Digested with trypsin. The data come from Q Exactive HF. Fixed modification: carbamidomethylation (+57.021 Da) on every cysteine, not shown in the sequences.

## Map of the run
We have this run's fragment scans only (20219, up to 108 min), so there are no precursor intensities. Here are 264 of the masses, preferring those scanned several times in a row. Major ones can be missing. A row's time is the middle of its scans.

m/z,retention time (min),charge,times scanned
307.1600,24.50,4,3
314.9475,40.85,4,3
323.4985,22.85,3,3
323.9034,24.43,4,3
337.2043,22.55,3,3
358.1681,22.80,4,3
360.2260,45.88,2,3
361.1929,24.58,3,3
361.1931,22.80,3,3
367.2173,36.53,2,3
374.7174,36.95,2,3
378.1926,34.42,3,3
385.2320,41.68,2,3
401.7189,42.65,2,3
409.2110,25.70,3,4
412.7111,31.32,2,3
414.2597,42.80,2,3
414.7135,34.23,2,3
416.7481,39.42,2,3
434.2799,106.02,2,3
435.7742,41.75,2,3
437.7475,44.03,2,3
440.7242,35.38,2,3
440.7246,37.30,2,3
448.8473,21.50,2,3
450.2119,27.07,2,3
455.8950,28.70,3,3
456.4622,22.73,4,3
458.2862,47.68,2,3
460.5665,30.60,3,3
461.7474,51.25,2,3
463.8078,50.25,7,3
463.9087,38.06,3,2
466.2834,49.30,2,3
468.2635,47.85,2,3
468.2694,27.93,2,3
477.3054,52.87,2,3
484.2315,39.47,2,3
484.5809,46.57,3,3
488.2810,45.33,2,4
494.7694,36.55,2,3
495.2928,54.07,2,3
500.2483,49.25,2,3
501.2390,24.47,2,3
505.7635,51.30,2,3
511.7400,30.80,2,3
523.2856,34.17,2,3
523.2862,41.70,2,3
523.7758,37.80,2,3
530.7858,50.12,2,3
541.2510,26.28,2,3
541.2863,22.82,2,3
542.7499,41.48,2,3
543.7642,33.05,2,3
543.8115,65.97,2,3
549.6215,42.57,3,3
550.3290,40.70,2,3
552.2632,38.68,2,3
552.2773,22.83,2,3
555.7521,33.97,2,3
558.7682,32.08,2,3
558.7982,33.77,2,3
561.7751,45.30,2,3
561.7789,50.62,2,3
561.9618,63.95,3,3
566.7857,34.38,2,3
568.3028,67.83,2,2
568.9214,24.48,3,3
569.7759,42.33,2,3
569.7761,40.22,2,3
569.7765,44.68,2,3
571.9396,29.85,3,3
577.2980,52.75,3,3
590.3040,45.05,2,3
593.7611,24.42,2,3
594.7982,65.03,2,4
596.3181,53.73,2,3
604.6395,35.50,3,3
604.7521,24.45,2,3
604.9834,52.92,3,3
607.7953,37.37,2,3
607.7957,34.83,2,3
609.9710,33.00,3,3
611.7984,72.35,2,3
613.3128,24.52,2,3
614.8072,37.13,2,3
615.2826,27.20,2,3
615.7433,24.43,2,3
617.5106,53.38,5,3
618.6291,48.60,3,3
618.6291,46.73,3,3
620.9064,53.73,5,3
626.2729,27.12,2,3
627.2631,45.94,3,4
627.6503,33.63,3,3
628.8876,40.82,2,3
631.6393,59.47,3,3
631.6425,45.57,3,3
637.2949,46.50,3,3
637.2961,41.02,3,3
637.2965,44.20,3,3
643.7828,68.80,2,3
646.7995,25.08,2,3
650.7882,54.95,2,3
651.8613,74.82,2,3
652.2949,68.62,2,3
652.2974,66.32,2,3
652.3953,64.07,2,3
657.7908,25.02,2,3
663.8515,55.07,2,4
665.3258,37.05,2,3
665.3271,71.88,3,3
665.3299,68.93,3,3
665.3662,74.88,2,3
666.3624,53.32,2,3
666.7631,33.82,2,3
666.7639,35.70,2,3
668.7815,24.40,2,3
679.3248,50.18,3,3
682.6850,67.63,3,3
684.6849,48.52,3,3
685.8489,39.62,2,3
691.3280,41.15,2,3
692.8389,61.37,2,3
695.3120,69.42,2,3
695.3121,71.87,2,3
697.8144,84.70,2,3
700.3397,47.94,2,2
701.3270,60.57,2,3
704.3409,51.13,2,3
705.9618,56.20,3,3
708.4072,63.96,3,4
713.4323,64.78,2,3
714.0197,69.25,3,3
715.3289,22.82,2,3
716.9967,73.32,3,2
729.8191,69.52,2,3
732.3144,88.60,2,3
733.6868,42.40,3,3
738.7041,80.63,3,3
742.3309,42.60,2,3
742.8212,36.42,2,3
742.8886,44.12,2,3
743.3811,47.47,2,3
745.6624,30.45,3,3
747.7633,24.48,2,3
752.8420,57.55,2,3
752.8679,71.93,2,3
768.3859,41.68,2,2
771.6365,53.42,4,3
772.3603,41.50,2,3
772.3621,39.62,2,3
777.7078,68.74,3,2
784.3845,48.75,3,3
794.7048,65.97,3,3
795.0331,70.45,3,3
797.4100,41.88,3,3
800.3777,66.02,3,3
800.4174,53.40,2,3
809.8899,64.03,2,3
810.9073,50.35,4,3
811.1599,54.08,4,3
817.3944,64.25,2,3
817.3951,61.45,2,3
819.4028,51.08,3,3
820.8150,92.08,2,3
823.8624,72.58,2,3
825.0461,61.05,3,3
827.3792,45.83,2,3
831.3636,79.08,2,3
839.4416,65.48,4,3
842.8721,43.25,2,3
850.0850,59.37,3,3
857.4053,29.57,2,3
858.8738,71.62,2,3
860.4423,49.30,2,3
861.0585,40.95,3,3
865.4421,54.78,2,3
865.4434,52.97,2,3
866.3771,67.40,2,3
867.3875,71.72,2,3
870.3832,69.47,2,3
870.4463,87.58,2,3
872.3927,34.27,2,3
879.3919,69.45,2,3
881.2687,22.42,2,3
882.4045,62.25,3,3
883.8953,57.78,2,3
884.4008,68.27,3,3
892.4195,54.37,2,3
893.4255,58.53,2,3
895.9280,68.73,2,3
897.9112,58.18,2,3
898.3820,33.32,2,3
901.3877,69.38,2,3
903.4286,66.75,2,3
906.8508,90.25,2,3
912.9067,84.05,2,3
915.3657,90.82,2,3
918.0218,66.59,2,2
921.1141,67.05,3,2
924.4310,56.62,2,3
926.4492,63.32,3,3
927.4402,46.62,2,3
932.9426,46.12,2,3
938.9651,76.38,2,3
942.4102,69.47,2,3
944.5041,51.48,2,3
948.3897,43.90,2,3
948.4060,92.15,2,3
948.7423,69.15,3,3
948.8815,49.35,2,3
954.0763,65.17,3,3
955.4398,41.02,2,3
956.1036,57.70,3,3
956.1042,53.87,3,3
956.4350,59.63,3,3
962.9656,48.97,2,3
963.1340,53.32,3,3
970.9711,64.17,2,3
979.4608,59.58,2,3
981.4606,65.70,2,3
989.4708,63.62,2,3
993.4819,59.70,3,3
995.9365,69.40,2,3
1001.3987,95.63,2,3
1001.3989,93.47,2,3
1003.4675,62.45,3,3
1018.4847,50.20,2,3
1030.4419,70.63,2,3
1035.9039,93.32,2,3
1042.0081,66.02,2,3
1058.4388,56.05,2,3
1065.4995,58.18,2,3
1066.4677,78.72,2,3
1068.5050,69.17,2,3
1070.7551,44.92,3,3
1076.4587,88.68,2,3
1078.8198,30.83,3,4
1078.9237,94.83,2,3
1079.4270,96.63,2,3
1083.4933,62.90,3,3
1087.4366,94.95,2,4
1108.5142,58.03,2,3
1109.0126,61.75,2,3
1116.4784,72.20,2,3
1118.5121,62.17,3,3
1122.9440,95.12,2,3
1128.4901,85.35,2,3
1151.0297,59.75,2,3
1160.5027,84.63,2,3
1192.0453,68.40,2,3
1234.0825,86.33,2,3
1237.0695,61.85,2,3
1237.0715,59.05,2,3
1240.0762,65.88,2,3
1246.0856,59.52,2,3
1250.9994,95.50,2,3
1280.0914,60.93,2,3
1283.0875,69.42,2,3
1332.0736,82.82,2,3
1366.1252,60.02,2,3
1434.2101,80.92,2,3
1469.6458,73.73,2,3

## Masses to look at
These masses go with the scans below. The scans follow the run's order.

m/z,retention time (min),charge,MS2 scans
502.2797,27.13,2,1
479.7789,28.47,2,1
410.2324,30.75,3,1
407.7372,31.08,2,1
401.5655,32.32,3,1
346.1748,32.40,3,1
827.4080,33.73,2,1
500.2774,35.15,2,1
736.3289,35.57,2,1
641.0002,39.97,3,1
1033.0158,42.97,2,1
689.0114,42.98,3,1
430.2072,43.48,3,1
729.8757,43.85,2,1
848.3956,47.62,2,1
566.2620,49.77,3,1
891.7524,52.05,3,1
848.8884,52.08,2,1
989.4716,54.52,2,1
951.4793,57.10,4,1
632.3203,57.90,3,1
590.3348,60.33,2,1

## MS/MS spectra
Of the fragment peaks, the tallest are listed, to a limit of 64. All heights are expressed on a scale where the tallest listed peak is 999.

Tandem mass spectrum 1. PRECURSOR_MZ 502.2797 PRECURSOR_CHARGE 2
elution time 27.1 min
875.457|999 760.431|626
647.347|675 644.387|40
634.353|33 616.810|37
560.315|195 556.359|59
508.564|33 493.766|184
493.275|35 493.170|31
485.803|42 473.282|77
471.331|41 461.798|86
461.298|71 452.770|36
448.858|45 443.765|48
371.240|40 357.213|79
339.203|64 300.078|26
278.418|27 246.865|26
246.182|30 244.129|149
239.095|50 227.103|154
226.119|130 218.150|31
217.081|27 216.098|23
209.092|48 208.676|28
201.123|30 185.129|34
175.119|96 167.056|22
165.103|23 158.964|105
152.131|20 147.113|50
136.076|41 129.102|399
Best hit: KDISSANLR
Confidence: secure
Peaks accounted for: 175.12 = y1, 473.28 = y4, 560.32 = y5, 647.35 = y6, 760.43 = y7, 875.46 = y8, 244.13 = b2, 357.21 = b3, 226.12 = b2-H2O, 227.10 = b2-NH3, 339.20 = b3-H2O, 493.28 = precursor-H2O^2, 493.77 = precursor-NH3^2, 201.12 = int(IS)

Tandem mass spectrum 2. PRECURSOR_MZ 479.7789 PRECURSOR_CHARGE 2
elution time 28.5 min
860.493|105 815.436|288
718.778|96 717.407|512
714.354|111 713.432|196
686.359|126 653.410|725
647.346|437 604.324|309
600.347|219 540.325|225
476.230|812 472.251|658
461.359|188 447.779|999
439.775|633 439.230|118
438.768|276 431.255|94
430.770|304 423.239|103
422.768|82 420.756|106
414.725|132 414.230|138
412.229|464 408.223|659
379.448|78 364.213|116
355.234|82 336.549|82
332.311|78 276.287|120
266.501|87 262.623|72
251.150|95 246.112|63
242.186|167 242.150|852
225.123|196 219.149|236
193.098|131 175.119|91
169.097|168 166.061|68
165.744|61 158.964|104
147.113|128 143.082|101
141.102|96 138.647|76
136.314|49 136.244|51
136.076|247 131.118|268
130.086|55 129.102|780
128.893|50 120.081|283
Best hit: LQLKPGM[Oxidation]R
Confidence: secure
Peaks accounted for: 175.12 = y1, 476.23 = y4, 604.32 = y5, 717.41 = y6, 423.24 = y7^2, 242.15 = b2, 355.23 = b3, 412.23 = y4-CH4SO, 540.33 = y5-CH4SO, 653.41 = y6-CH4SO, 414.73 = y7-NH3^2, 225.12 = b2-NH3, 447.78 = precursor-CH4SO^2

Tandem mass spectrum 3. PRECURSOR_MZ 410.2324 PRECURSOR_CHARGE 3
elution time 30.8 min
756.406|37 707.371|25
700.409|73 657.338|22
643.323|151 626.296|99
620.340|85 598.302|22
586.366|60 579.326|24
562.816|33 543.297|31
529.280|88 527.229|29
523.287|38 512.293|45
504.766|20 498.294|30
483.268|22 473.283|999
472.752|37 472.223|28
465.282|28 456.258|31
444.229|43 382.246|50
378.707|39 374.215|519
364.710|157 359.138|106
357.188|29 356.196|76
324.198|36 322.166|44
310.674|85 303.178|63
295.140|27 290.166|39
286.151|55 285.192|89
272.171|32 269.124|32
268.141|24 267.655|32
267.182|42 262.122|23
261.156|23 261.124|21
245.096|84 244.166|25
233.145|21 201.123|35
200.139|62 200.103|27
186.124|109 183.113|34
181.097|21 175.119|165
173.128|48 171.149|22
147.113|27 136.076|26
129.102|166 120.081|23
Best hit: GKVPM[Oxidation]NIVAQR
Confidence: secure
Peaks accounted for: 175.12 = y1, 303.18 = y2, 374.22 = y3, 473.28 = y4, 586.37 = y5, 700.41 = y6, 472.75 = y8^2, 186.12 = b2, 285.19 = b3, 382.25 = b4, 529.28 = b5, 643.32 = b6, 322.17 = b6^2, 756.41 = b7, 378.71 = b7^2, 286.15 = y2-NH3, 357.19 = y3-NH3, 456.26 = y4-NH3, 267.18 = b3-H2O, 183.11 = b4-NH3^2, 465.28 = b5-CH4SO, 579.33 = b6-CH4SO, 626.30 = b6-NH3, 200.10 = int(AQ), 245.10 = int(PM[Oxidation]), 359.14 = int(PM[Oxidation]N), 472.22 = int(PM[Oxidation]NI)

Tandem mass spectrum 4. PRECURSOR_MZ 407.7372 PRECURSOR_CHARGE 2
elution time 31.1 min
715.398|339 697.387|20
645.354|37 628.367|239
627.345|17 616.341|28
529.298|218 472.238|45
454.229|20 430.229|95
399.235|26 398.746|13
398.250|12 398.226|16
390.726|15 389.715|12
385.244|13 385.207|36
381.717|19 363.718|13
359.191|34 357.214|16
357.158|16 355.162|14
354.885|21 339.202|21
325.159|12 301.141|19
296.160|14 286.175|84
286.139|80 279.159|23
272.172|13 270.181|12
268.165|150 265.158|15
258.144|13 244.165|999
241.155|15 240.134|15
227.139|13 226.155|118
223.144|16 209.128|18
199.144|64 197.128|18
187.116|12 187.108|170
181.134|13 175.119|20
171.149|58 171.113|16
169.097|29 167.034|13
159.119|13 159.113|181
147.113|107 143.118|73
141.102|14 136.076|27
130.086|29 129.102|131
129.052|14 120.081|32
Best hit: VSVAVDPK
Confidence: secure
Peaks accounted for: 147.11 = y1, 244.17 = y2, 359.19 = y3, 529.30 = y5, 628.37 = y6, 715.40 = y7, 187.11 = b2, 286.18 = b3, 357.21 = b4, 129.10 = y1-H2O, 130.09 = y1-NH3, 226.16 = y2-H2O, 227.14 = y2-NH3, 697.39 = y7-H2O, 169.10 = b2-H2O, 268.17 = b3-H2O, 339.20 = b4-H2O, 159.11 = a2, 143.12 = int(VA-CO), 171.11 = int(VA), 240.13 = int(SVA-H2O), 258.14 = int(SVA), 270.18 = int(VAV), 286.14 = int(AVD), 385.21 = int(VAVD)

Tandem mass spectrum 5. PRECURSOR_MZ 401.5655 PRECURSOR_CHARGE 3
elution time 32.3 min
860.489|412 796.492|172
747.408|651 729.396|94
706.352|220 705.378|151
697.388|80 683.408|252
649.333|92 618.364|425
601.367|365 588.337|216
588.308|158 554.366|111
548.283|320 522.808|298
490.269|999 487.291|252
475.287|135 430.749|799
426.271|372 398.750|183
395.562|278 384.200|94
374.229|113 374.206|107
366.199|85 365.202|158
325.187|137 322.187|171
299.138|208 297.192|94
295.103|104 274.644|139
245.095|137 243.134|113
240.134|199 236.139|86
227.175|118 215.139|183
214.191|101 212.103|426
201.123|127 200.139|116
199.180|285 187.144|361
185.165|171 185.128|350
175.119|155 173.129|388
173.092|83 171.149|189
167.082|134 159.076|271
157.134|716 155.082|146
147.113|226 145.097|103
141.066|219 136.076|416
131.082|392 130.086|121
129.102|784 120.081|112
Best hit: GTAIIEKPM[Oxidation]VK
Confidence: secure
Peaks accounted for: 147.11 = y1, 490.27 = y4, 618.36 = y5, 747.41 = y6, 374.21 = y6^2, 860.49 = y7, 430.75 = y7^2, 487.29 = y8^2, 522.81 = y9^2, 159.08 = b2, 129.10 = y1-H2O, 130.09 = y1-NH3, 426.27 = y4-CH4SO, 554.37 = y5-CH4SO, 683.41 = y6-CH4SO, 729.40 = y6-H2O, 365.20 = y6-H2O^2, 796.49 = y7-CH4SO, 398.75 = y7-CH4SO^2, 141.07 = b2-H2O, 212.10 = b3-H2O, 325.19 = b4-H2O, 131.08 = a2, 395.56 = precursor-H2O^3

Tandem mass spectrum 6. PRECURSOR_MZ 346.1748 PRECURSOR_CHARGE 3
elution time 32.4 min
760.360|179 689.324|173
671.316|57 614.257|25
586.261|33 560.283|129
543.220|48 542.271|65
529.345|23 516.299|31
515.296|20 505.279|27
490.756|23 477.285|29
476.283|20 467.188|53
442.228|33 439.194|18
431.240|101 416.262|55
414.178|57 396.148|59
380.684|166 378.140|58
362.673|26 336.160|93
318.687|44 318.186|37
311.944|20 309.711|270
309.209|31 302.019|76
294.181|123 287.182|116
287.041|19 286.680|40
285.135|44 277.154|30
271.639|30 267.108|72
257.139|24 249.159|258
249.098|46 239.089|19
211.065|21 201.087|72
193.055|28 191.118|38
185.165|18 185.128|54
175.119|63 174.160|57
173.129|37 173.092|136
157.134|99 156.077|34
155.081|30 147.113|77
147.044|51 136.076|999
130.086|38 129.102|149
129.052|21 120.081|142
Best hit: YLAEEHFK
Confidence: secure
Peaks accounted for: 147.11 = y1, 294.18 = y2, 431.24 = y3, 560.28 = y4, 689.32 = y5, 760.36 = y6, 380.68 = y6^2, 277.15 = b2, 129.10 = y1-H2O, 130.09 = y1-NH3, 542.27 = y4-H2O, 271.64 = y4-H2O^2, 671.32 = y5-H2O, 336.16 = y5-H2O^2, 249.16 = a2, 157.13 = int(LA-CO), 173.09 = int(AE-CO), 185.13 = int(LA), 201.09 = int(AE), 249.10 = int(EH-H2O), 257.14 = int(HF-CO), 267.11 = int(EH), 285.14 = int(HF), 378.14 = int(EEH-H2O), 396.15 = int(EEH), 414.18 = int(EHF), 467.19 = int(AEEH), 543.22 = int(EEHF), 120.08 = F immonium, 136.08 = Y immonium

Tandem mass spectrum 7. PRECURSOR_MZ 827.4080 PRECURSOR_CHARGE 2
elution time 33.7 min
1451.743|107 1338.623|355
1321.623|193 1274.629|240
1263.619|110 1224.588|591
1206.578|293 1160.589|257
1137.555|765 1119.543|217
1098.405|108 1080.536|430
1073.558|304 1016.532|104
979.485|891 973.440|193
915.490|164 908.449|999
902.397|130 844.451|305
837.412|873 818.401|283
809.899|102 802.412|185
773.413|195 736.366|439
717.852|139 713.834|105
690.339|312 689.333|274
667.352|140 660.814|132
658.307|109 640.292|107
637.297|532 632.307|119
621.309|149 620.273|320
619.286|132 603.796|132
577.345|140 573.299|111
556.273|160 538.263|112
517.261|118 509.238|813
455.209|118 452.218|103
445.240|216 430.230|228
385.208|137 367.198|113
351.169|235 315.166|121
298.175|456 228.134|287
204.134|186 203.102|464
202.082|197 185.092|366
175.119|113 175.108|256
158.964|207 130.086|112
Best hit: TTLNSGTAATVQGTM[Oxidation]GK
Confidence: secure
Peaks accounted for: 204.13 = y2, 351.17 = y3, 452.22 = y4, 509.24 = y5, 637.30 = y6, 736.37 = y7, 837.41 = y8, 908.45 = y9, 979.49 = y10, 1080.54 = y11, 1137.56 = y12, 1224.59 = y13, 1338.62 = y14, 203.10 = b2, 430.23 = b4, 517.26 = b5, 130.09 = y1-NH3, 445.24 = y5-CH4SO, 573.30 = y6-CH4SO, 619.29 = y6-H2O, 620.27 = y6-NH3, 773.41 = y8-CH4SO, 844.45 = y9-CH4SO, 915.49 = y10-CH4SO, 1016.53 = y11-CH4SO, 1073.56 = y12-CH4SO, 1119.54 = y12-H2O, 1160.59 = y13-CH4SO, 1206.58 = y13-H2O, 603.80 = y13-H2O^2, 1274.63 = y14-CH4SO, 660.81 = y14-H2O^2, 717.85 = y15-NH3^2, 185.09 = b2-H2O, 298.18 = b3-H2O, 556.27 = b6-H2O, 658.31 = b7-NH3, 175.11 = a2, 818.40 = precursor-H2O^2, 202.08 = int(NS), 228.13 = int(LN), 315.17 = int(LNS)

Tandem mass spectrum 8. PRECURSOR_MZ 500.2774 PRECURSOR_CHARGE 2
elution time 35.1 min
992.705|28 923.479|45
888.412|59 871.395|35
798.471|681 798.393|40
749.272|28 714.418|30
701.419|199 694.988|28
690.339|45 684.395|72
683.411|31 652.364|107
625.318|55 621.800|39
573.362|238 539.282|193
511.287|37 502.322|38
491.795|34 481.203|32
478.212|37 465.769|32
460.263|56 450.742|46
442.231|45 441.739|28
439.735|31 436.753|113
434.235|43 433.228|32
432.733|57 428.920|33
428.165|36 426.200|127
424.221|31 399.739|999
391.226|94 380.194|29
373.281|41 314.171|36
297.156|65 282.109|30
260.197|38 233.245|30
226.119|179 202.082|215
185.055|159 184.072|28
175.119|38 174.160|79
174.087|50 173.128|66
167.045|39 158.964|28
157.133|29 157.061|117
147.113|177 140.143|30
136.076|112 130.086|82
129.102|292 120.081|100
Best hit: SNPQAELIK
Confidence: secure
Peaks accounted for: 147.11 = y1, 260.20 = y2, 373.28 = y3, 502.32 = y4, 573.36 = y5, 701.42 = y6, 798.47 = y7, 399.74 = y7^2, 202.08 = b2, 129.10 = y1-H2O, 130.09 = y1-NH3, 683.41 = y6-H2O, 684.40 = y6-NH3, 391.23 = y7-NH3^2, 184.07 = b2-H2O, 185.06 = b2-NH3, 282.11 = b3-NH3, 481.20 = b5-NH3, 174.09 = a2, 226.12 = int(PQ), 297.16 = int(PQA), 314.17 = int(AEL), 426.20 = int(PQAE), 442.23 = int(QAEL), 539.28 = int(PQAEL), 652.36 = int(PQAELI)

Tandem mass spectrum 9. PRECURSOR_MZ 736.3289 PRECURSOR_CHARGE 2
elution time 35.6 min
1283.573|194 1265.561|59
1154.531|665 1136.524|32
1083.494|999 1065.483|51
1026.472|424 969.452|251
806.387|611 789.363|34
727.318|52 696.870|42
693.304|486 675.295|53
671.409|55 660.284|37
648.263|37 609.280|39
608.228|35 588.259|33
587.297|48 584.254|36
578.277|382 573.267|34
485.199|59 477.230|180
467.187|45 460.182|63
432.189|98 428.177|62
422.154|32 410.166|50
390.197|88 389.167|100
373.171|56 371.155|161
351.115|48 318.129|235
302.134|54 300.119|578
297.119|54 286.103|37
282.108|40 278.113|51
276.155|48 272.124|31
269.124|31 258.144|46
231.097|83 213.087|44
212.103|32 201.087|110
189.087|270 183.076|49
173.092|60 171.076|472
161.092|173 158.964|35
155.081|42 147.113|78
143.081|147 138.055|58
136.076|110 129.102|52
Best hit: STEAGGYLDTSNEK
Confidence: secure
Peaks accounted for: 147.11 = y1, 276.16 = y2, 390.20 = y3, 477.23 = y4, 578.28 = y5, 693.30 = y6, 806.39 = y7, 969.45 = y8, 1026.47 = y9, 1083.49 = y10, 1154.53 = y11, 1283.57 = y12, 189.09 = b2, 318.13 = b3, 389.17 = b4, 129.10 = y1-H2O, 258.14 = y2-H2O, 373.17 = y3-NH3, 675.30 = y6-H2O, 789.36 = y7-NH3, 1065.48 = y10-H2O, 1136.52 = y11-H2O, 1265.56 = y12-H2O, 171.08 = b2-H2O, 300.12 = b3-H2O, 371.16 = b4-H2O, 428.18 = b5-H2O, 485.20 = b6-H2O, 648.26 = b7-H2O, 161.09 = a2, 727.32 = precursor-H2O^2, 173.09 = int(EA-CO), 183.08 = int(EA-H2O), 201.09 = int(EA), 213.09 = int(TE-H2O), 231.10 = int(TE), 278.11 = int(GGY), 302.13 = int(TEA), 136.08 = Y immonium

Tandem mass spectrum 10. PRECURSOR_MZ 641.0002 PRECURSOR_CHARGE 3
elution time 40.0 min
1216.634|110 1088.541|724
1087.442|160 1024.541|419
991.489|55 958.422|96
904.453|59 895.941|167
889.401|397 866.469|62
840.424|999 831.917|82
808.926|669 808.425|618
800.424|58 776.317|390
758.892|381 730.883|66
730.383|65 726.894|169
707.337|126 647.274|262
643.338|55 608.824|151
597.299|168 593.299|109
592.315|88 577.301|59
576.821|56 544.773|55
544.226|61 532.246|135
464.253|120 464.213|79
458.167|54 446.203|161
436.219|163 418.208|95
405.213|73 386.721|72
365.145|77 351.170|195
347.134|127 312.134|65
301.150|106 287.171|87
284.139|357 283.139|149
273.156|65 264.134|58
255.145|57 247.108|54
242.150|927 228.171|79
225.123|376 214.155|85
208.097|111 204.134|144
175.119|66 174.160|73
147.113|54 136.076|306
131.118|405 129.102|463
Best hit: IQYGGSVKPANVNELM[Oxidation]GK
Confidence: secure
Peaks accounted for: 147.11 = y1, 204.13 = y2, 351.17 = y3, 464.25 = y4, 593.30 = y5, 707.34 = y6, 991.49 = y9, 1088.54 = y10, 544.77 = y10^2, 1216.63 = y11, 608.82 = y11^2, 730.38 = y14^2, 758.89 = y15^2, 840.42 = y16^2, 904.45 = y17^2, 242.15 = b2, 405.21 = b3, 129.10 = y1-H2O, 287.17 = y3-CH4SO, 643.34 = y6-CH4SO, 1024.54 = y10-CH4SO, 576.82 = y11-CH4SO^2, 726.89 = y15-CH4SO^2, 808.43 = y16-CH4SO^2, 831.92 = y16-NH3^2, 895.94 = y17-NH3^2, 225.12 = b2-NH3, 214.16 = a2, 228.17 = int(VK), 283.14 = int(PAN), 301.15 = int(GGSV), 365.15 = int(YGGS), 136.08 = Y immonium, 730.88 = y14^2 M+1, 808.93 = y16-CH4SO^2 M+1

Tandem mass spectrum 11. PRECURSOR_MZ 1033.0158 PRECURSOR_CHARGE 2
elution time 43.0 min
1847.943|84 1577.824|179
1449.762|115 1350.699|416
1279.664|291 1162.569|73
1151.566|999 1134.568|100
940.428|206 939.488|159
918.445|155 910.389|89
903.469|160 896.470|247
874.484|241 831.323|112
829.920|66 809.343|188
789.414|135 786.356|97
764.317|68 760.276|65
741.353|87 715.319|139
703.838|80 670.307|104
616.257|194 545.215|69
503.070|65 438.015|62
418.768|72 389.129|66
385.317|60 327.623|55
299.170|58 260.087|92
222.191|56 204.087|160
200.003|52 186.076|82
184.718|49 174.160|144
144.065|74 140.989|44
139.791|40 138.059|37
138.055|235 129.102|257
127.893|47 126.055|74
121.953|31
Best hit: SGDEVGAVAKPDVVATSGSYR
Confidence: secure
Peaks accounted for: 670.31 = y6, 741.35 = y7, 939.49 = y9, 1151.57 = y11, 1279.66 = y12, 1350.70 = y13, 1449.76 = y14, 1577.82 = y16, 789.41 = y16^2, 903.47 = y18^2, 260.09 = b3, 389.13 = b4, 545.22 = b6, 616.26 = b7, 715.32 = b8, 786.36 = b9, 299.17 = int(GAVA)

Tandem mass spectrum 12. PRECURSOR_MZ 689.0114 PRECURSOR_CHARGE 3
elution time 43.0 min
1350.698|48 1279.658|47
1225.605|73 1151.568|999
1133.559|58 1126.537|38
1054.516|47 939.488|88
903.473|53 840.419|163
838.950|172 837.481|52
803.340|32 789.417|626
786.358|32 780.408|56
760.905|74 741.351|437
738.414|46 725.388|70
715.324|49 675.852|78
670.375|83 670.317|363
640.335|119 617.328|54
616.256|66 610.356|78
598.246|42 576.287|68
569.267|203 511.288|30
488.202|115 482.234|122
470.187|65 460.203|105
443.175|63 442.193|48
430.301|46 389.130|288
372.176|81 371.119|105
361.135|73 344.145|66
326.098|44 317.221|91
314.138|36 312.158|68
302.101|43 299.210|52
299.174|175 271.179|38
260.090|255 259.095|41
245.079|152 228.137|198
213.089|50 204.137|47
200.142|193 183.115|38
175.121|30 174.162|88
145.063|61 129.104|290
Same neutral mass as scan 11, in a different charge state and at about the same time. The peaks in common include scan 11's y6, y7, y9, y11, y12, y13, y16^2 and y18^2.
Best hit: SGDEVGAVAKPDVVATSGSYR
Confidence: secure
Peaks accounted for: 175.12 = y1, 482.23 = y4, 569.27 = y5, 670.32 = y6, 741.35 = y7, 840.42 = y8, 939.49 = y9, 1054.52 = y10, 1151.57 = y11, 576.29 = y11^2, 1279.66 = y12, 640.34 = y12^2, 1350.70 = y13, 675.85 = y13^2, 725.39 = y14^2, 760.91 = y15^2, 789.42 = y16^2, 838.95 = y17^2, 903.47 = y18^2, 145.06 = b2, 260.09 = b3, 389.13 = b4, 488.20 = b5, 616.26 = b7, 715.32 = b8, 786.36 = b9, 1126.54 = b12, 1225.61 = b13, 1133.56 = y11-H2O, 780.41 = y16-H2O^2, 371.12 = b4-H2O, 470.19 = b5-H2O, 598.25 = b7-H2O, 361.14 = a4, 460.20 = a5, 344.15 = int(DEV)

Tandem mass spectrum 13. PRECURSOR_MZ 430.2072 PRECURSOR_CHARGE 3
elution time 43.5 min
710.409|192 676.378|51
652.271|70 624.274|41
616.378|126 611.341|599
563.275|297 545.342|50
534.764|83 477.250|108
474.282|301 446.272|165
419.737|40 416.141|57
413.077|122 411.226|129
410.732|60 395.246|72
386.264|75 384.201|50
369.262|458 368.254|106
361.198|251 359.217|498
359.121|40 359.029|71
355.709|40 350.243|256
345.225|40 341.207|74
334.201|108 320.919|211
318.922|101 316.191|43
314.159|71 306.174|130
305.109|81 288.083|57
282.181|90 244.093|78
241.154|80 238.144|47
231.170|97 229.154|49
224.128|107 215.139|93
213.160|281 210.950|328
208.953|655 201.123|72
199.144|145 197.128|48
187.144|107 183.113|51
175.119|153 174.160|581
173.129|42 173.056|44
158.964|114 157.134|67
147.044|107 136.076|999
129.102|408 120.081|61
Best hit: YGDDQVHIWR
Confidence: secure
Peaks accounted for: 175.12 = y1, 361.20 = y2, 474.28 = y3, 611.34 = y4, 306.17 = y4^2, 710.41 = y5, 355.71 = y5^2, 419.74 = y6^2, 477.25 = y7^2, 534.76 = y8^2, 563.28 = y9^2, 411.23 = y6-NH3^2, 288.08 = int(GDD), 359.12 = int(DDQ), 416.14 = int(GDDQ), 136.08 = Y immonium

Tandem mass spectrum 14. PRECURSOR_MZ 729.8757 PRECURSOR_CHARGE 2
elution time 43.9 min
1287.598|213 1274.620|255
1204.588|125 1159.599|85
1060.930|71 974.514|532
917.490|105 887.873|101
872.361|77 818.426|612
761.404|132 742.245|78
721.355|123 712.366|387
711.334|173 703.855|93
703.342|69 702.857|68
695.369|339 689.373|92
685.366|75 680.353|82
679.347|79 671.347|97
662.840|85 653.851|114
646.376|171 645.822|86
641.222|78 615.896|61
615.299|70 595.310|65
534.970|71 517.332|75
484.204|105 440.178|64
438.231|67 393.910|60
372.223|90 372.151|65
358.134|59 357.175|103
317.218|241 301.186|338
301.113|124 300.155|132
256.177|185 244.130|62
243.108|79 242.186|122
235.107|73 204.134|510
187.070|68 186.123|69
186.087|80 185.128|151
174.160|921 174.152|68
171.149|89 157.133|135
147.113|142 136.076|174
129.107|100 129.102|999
Best hit: LADGQGVGDETVIGK
Confidence: secure
Peaks accounted for: 147.11 = y1, 204.13 = y2, 317.22 = y3, 517.33 = y5, 646.38 = y6, 761.40 = y7, 818.43 = y8, 917.49 = y9, 974.51 = y10, 1159.60 = y12, 1274.62 = y13, 185.13 = b2, 300.16 = b3, 357.18 = b4, 129.10 = y1-H2O, 186.12 = y2-H2O, 157.13 = a2, 721.36 = precursor-NH3^2, 243.11 = int(GQG), 301.11 = int(DGQ), 358.13 = int(DGQG), 372.15 = int(ADGQ)

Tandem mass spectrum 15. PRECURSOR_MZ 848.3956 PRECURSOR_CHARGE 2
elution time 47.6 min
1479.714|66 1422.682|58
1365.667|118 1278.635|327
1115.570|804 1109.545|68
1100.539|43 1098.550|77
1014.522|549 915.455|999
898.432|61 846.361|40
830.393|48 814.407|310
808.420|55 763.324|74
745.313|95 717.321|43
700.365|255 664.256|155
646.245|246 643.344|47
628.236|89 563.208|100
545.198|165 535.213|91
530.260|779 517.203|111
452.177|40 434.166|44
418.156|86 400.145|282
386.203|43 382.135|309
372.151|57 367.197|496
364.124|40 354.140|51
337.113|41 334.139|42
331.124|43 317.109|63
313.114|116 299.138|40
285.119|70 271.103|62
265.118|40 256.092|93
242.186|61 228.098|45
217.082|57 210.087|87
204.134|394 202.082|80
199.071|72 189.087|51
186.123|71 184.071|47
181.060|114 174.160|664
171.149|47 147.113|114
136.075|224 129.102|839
Best hit: ESGGSYTVTNGIYYGK
Confidence: secure
Peaks accounted for: 147.11 = y1, 204.13 = y2, 367.20 = y3, 530.26 = y4, 643.34 = y5, 700.37 = y6, 814.41 = y7, 915.46 = y8, 1014.52 = y9, 1115.57 = y10, 1278.64 = y11, 1365.67 = y12, 1422.68 = y13, 1479.71 = y14, 217.08 = b2, 331.12 = b4, 418.16 = b5, 129.10 = y1-H2O, 186.12 = y2-H2O, 898.43 = y8-NH3, 1098.55 = y10-NH3, 199.07 = b2-H2O, 256.09 = b3-H2O, 313.11 = b4-H2O, 400.15 = b5-H2O, 563.21 = b6-H2O, 664.26 = b7-H2O, 763.32 = b8-H2O, 189.09 = a2, 184.07 = int(SGG-H2O), 202.08 = int(SGG), 265.12 = int(YT), 386.20 = int(TNGI), 136.08 = Y immonium

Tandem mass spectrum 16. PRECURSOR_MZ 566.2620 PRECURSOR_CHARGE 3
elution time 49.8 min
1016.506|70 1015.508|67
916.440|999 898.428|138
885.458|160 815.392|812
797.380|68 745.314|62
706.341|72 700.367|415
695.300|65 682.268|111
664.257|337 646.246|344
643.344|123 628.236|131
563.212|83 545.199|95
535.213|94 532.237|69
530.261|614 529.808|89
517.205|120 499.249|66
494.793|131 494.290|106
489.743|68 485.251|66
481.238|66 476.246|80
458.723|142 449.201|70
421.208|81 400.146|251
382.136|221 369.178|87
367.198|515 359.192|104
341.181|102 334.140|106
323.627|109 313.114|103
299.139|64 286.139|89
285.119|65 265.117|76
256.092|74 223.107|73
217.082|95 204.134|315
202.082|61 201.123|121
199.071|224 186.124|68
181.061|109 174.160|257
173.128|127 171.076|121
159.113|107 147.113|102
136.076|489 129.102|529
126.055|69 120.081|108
Against scan 15, this peptide measures about 0.99 Da heavier. Shared peaks include scan 15's b2, y1, y2, y3, y4, y5 and y6. Moved by the same mass: scan 15's y7 to 815.39, y8 to 916.44, y9 to 1015.51.
Best hit: ESGGSYTVTN[Deamidated]GIYYGK
Confidence: secure
Peaks accounted for: 147.11 = y1, 204.13 = y2, 367.20 = y3, 530.26 = y4, 643.34 = y5, 700.37 = y6, 815.39 = y7, 916.44 = y8, 458.72 = y8^2, 1015.51 = y9, 217.08 = b2, 682.27 = b7, 129.10 = y1-H2O, 186.12 = y2-H2O, 898.43 = y8-H2O, 499.25 = y9-H2O^2, 199.07 = b2-H2O, 256.09 = b3-H2O, 313.11 = b4-H2O, 400.15 = b5-H2O, 563.21 = b6-H2O, 664.26 = b7-H2O, 173.13 = int(TV-CO), 201.12 = int(TV), 202.08 = int(SGG), 265.12 = int(YT), 286.14 = int(N[Deamidated]GI), 449.20 = int(N[Deamidated]GIY), 136.08 = Y immonium, 1016.51 = y9 M+1

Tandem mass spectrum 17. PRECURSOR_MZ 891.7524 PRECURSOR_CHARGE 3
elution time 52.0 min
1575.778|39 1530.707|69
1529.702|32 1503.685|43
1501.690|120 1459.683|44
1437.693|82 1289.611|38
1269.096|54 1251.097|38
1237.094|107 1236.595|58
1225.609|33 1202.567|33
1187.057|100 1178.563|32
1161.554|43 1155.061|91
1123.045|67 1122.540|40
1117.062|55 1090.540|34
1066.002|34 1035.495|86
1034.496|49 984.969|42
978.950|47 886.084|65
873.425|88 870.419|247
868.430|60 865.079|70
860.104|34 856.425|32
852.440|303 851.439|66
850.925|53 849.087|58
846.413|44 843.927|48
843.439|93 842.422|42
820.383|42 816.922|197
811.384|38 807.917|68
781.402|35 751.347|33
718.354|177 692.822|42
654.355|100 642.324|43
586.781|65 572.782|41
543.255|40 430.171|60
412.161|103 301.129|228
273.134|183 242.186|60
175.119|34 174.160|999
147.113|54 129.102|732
Best hit: HYEIVFM[Oxidation]VHPDQSEQVPGM[Oxidation]IER
Confidence: probable
Peaks accounted for: 175.12 = y1, 718.35 = y6, 1161.55 = y10, 1289.61 = y11, 1501.69 = y13, 751.35 = y13^2, 1066.00 = y18^2, 1122.54 = y19^2, 1187.06 = y20^2, 301.13 = b2, 430.17 = b3, 543.26 = b4, 642.32 = b5, 1035.50 = b8, 586.78 = b9^2, 692.82 = b11^2, 654.36 = y6-CH4SO, 1225.61 = y11-CH4SO, 1437.69 = y13-CH4SO, 1090.54 = y19-CH4SO^2, 1155.06 = y20-CH4SO^2, 412.16 = b3-H2O, 273.13 = a2, 870.42 = precursor-CH4SO^3, 886.08 = precursor-NH3^3, 1123.05 = y19^2 M+1

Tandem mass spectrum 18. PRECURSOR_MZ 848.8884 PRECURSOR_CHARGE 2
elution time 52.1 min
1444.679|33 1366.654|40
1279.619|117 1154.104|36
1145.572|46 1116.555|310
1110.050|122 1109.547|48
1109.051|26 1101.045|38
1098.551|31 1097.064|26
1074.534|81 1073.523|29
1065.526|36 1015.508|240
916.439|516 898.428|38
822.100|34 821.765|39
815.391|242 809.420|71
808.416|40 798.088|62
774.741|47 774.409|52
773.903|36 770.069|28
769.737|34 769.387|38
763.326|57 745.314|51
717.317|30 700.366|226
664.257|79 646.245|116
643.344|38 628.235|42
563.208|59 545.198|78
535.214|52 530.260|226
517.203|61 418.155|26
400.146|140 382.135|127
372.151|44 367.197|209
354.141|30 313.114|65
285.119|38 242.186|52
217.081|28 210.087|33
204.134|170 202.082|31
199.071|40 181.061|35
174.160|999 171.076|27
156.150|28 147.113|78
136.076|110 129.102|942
Same neutral mass as scan 16, in a different charge state, but 2 min later. The peaks in common include scan 16's y2, y3, y4, y5, y6, y7, y8 and y9.
Best hit: ESGGSYTVTN[Deamidated]GIYYGK
Confidence: secure
Peaks accounted for: 147.11 = y1, 204.13 = y2, 367.20 = y3, 530.26 = y4, 643.34 = y5, 700.37 = y6, 815.39 = y7, 916.44 = y8, 1015.51 = y9, 1116.56 = y10, 1279.62 = y11, 1366.65 = y12, 217.08 = b2, 418.16 = b5, 129.10 = y1-H2O, 898.43 = y8-H2O, 1098.55 = y10-H2O, 199.07 = b2-H2O, 313.11 = b4-H2O, 400.15 = b5-H2O, 563.21 = b6-H2O, 664.26 = b7-H2O, 763.33 = b8-H2O, 202.08 = int(SGG), 136.08 = Y immonium

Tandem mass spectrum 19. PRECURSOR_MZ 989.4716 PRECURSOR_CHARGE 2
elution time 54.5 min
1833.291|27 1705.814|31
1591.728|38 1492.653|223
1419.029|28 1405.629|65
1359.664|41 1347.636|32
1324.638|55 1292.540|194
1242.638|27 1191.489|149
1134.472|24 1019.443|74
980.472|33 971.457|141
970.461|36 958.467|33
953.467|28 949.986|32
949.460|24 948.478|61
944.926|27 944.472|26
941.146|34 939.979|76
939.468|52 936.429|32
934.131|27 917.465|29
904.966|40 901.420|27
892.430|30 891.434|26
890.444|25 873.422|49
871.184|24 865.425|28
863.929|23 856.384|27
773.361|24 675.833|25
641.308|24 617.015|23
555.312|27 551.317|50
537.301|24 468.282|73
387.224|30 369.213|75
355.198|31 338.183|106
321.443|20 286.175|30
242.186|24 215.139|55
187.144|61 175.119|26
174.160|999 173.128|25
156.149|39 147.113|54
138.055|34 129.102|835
Best hit: TLATVSLTGDYQTSSDYR
Confidence: secure
Peaks accounted for: 175.12 = y1, 338.18 = y2, 856.38 = y7, 1019.44 = y8, 1134.47 = y9, 1191.49 = y10, 1292.54 = y11, 1405.63 = y12, 1492.65 = y13, 1591.73 = y14, 215.14 = b2, 286.18 = b3, 387.22 = b4, 369.21 = b4-H2O, 468.28 = b5-H2O, 555.31 = b6-H2O, 187.14 = a2, 980.47 = precursor-H2O^2

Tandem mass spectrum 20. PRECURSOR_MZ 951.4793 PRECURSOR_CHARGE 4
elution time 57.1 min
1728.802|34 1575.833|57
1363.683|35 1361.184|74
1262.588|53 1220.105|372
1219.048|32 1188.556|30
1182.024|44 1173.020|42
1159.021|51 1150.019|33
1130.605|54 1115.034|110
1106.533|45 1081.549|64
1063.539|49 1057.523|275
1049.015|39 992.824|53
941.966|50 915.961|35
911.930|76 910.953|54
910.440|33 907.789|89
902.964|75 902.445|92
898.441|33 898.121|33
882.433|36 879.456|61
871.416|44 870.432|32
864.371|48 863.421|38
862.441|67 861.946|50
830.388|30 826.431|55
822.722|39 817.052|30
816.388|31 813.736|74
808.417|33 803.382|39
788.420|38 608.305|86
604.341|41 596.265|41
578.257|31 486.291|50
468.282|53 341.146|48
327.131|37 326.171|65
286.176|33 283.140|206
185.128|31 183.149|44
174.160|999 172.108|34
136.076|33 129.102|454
Best hit: LATVTPENPGTPGQPIDPDNPDGPKYPVGTTAQDLTK selected as M+1
Confidence: probable
Peaks accounted for: 1130.61 = y11, 1575.83 = y15, 788.42 = y15^2, 1057.52 = y20^2, 1115.03 = y21^2, 1220.11 = y23^2, 813.74 = y23^3, 1361.18 = y26^2, 907.79 = y26^3, 992.82 = y29^3, 185.13 = b2, 286.18 = b3, 486.29 = b5, 826.43 = b8, 1081.55 = b11, 1363.68 = b14, 129.10 = y1-H2O, 1049.02 = y20-NH3^2, 1106.53 = y21-NH3^2, 468.28 = b5-H2O, 808.42 = b8-H2O, 1063.54 = b11-H2O, 283.14 = int(PGQ), 326.17 = int(PID), 327.13 = int(PDN), 341.15 = int(PEN), 596.27 = int(PENPGT), 608.31 = int(PGQPID), 136.08 = Y immonium

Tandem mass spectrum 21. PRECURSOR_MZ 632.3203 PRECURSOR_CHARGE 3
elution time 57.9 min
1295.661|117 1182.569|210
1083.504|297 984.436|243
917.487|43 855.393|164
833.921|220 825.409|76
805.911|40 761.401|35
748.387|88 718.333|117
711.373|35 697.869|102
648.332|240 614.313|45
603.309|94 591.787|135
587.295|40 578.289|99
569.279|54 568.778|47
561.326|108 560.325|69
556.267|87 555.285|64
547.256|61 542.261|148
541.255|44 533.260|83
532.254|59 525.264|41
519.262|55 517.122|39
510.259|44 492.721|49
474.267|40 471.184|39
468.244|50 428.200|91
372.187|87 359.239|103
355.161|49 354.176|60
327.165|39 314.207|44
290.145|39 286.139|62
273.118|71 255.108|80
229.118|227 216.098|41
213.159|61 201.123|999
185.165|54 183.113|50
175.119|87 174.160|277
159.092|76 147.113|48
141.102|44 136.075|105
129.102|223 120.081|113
Best hit: DLGNTVIVVEHDEDAIR
Confidence: secure
Peaks accounted for: 175.12 = y1, 359.24 = y3, 474.27 = y4, 603.31 = y5, 718.33 = y6, 855.39 = y7, 428.20 = y7^2, 984.44 = y8, 492.72 = y8^2, 1083.50 = y9, 542.26 = y9^2, 1182.57 = y10, 591.79 = y10^2, 1295.66 = y11, 648.33 = y11^2, 697.87 = y12^2, 748.39 = y13^2, 833.92 = y15^2, 229.12 = b2, 286.14 = b3, 825.41 = y15-NH3^2, 201.12 = a2, 185.17 = int(VI-CO), 213.16 = int(VI), 216.10 = int(NT), 255.11 = int(GNT-H2O), 273.12 = int(GNT), 314.21 = int(TVI), 372.19 = int(GNTV)

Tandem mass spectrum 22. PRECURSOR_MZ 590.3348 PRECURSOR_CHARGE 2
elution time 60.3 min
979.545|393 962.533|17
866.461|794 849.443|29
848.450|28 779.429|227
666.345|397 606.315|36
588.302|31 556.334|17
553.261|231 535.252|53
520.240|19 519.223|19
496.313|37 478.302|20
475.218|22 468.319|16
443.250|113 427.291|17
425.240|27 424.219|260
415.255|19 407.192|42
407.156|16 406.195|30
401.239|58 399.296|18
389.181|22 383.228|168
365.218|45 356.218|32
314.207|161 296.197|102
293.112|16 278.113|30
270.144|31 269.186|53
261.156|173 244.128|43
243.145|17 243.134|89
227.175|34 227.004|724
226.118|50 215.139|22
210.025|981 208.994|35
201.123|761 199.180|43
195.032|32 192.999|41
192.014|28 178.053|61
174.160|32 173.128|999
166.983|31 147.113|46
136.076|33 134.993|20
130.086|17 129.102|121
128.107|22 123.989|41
Best hit: SLISIIEYNK
Confidence: secure
Peaks accounted for: 147.11 = y1, 261.16 = y2, 424.22 = y3, 553.26 = y4, 666.35 = y5, 779.43 = y6, 866.46 = y7, 979.55 = y8, 201.12 = b2, 314.21 = b3, 401.24 = b4, 129.10 = y1-H2O, 130.09 = y1-NH3, 243.15 = y2-H2O, 244.13 = y2-NH3, 407.19 = y3-NH3, 535.25 = y4-H2O, 848.45 = y7-H2O, 296.20 = b3-H2O, 383.23 = b4-H2O, 496.31 = b5-H2O, 173.13 = a2, 199.18 = int(LI-CO), 215.14 = int(IE-CO), 227.18 = int(LI), 243.13 = int(IE), 278.11 = int(YN), 293.11 = int(EY), 356.22 = int(IIE), 406.20 = int(IEY), 407.16 = int(EYN), 427.29 = int(LISI), 443.25 = int(SIIE), 520.24 = int(IEYN), 136.08 = Y immonium

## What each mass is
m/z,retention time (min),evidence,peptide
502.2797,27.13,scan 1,KDISSANLR
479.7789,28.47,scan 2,LQLKPGM[Oxidation]R
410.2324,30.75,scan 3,GKVPM[Oxidation]NIVAQR
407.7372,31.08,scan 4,VSVAVDPK
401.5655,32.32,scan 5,GTAIIEKPM[Oxidation]VK
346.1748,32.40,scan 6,YLAEEHFK
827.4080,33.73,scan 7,TTLNSGTAATVQGTM[Oxidation]GK
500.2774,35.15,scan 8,SNPQAELIK
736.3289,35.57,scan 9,STEAGGYLDTSNEK
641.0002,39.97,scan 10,IQYGGSVKPANVNELM[Oxidation]GK
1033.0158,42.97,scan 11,SGDEVGAVAKPDVVATSGSYR
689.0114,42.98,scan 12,SGDEVGAVAKPDVVATSGSYR
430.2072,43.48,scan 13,YGDDQVHIWR
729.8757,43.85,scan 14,LADGQGVGDETVIGK
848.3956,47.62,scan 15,ESGGSYTVTNGIYYGK
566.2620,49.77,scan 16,ESGGSYTVTN[Deamidated]GIYYGK
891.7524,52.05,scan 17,HYEIVFM[Oxidation]VHPDQSEQVPGM[Oxidation]IER
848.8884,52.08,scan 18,ESGGSYTVTN[Deamidated]GIYYGK
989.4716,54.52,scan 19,TLATVSLTGDYQTSSDYR
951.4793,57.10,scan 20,LATVTPENPGTPGQPIDPDNPDGPKYPVGTTAQDLTK selected as M+1
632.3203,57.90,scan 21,DLGNTVIVVEHDEDAIR
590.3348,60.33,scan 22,SLISIIEYNK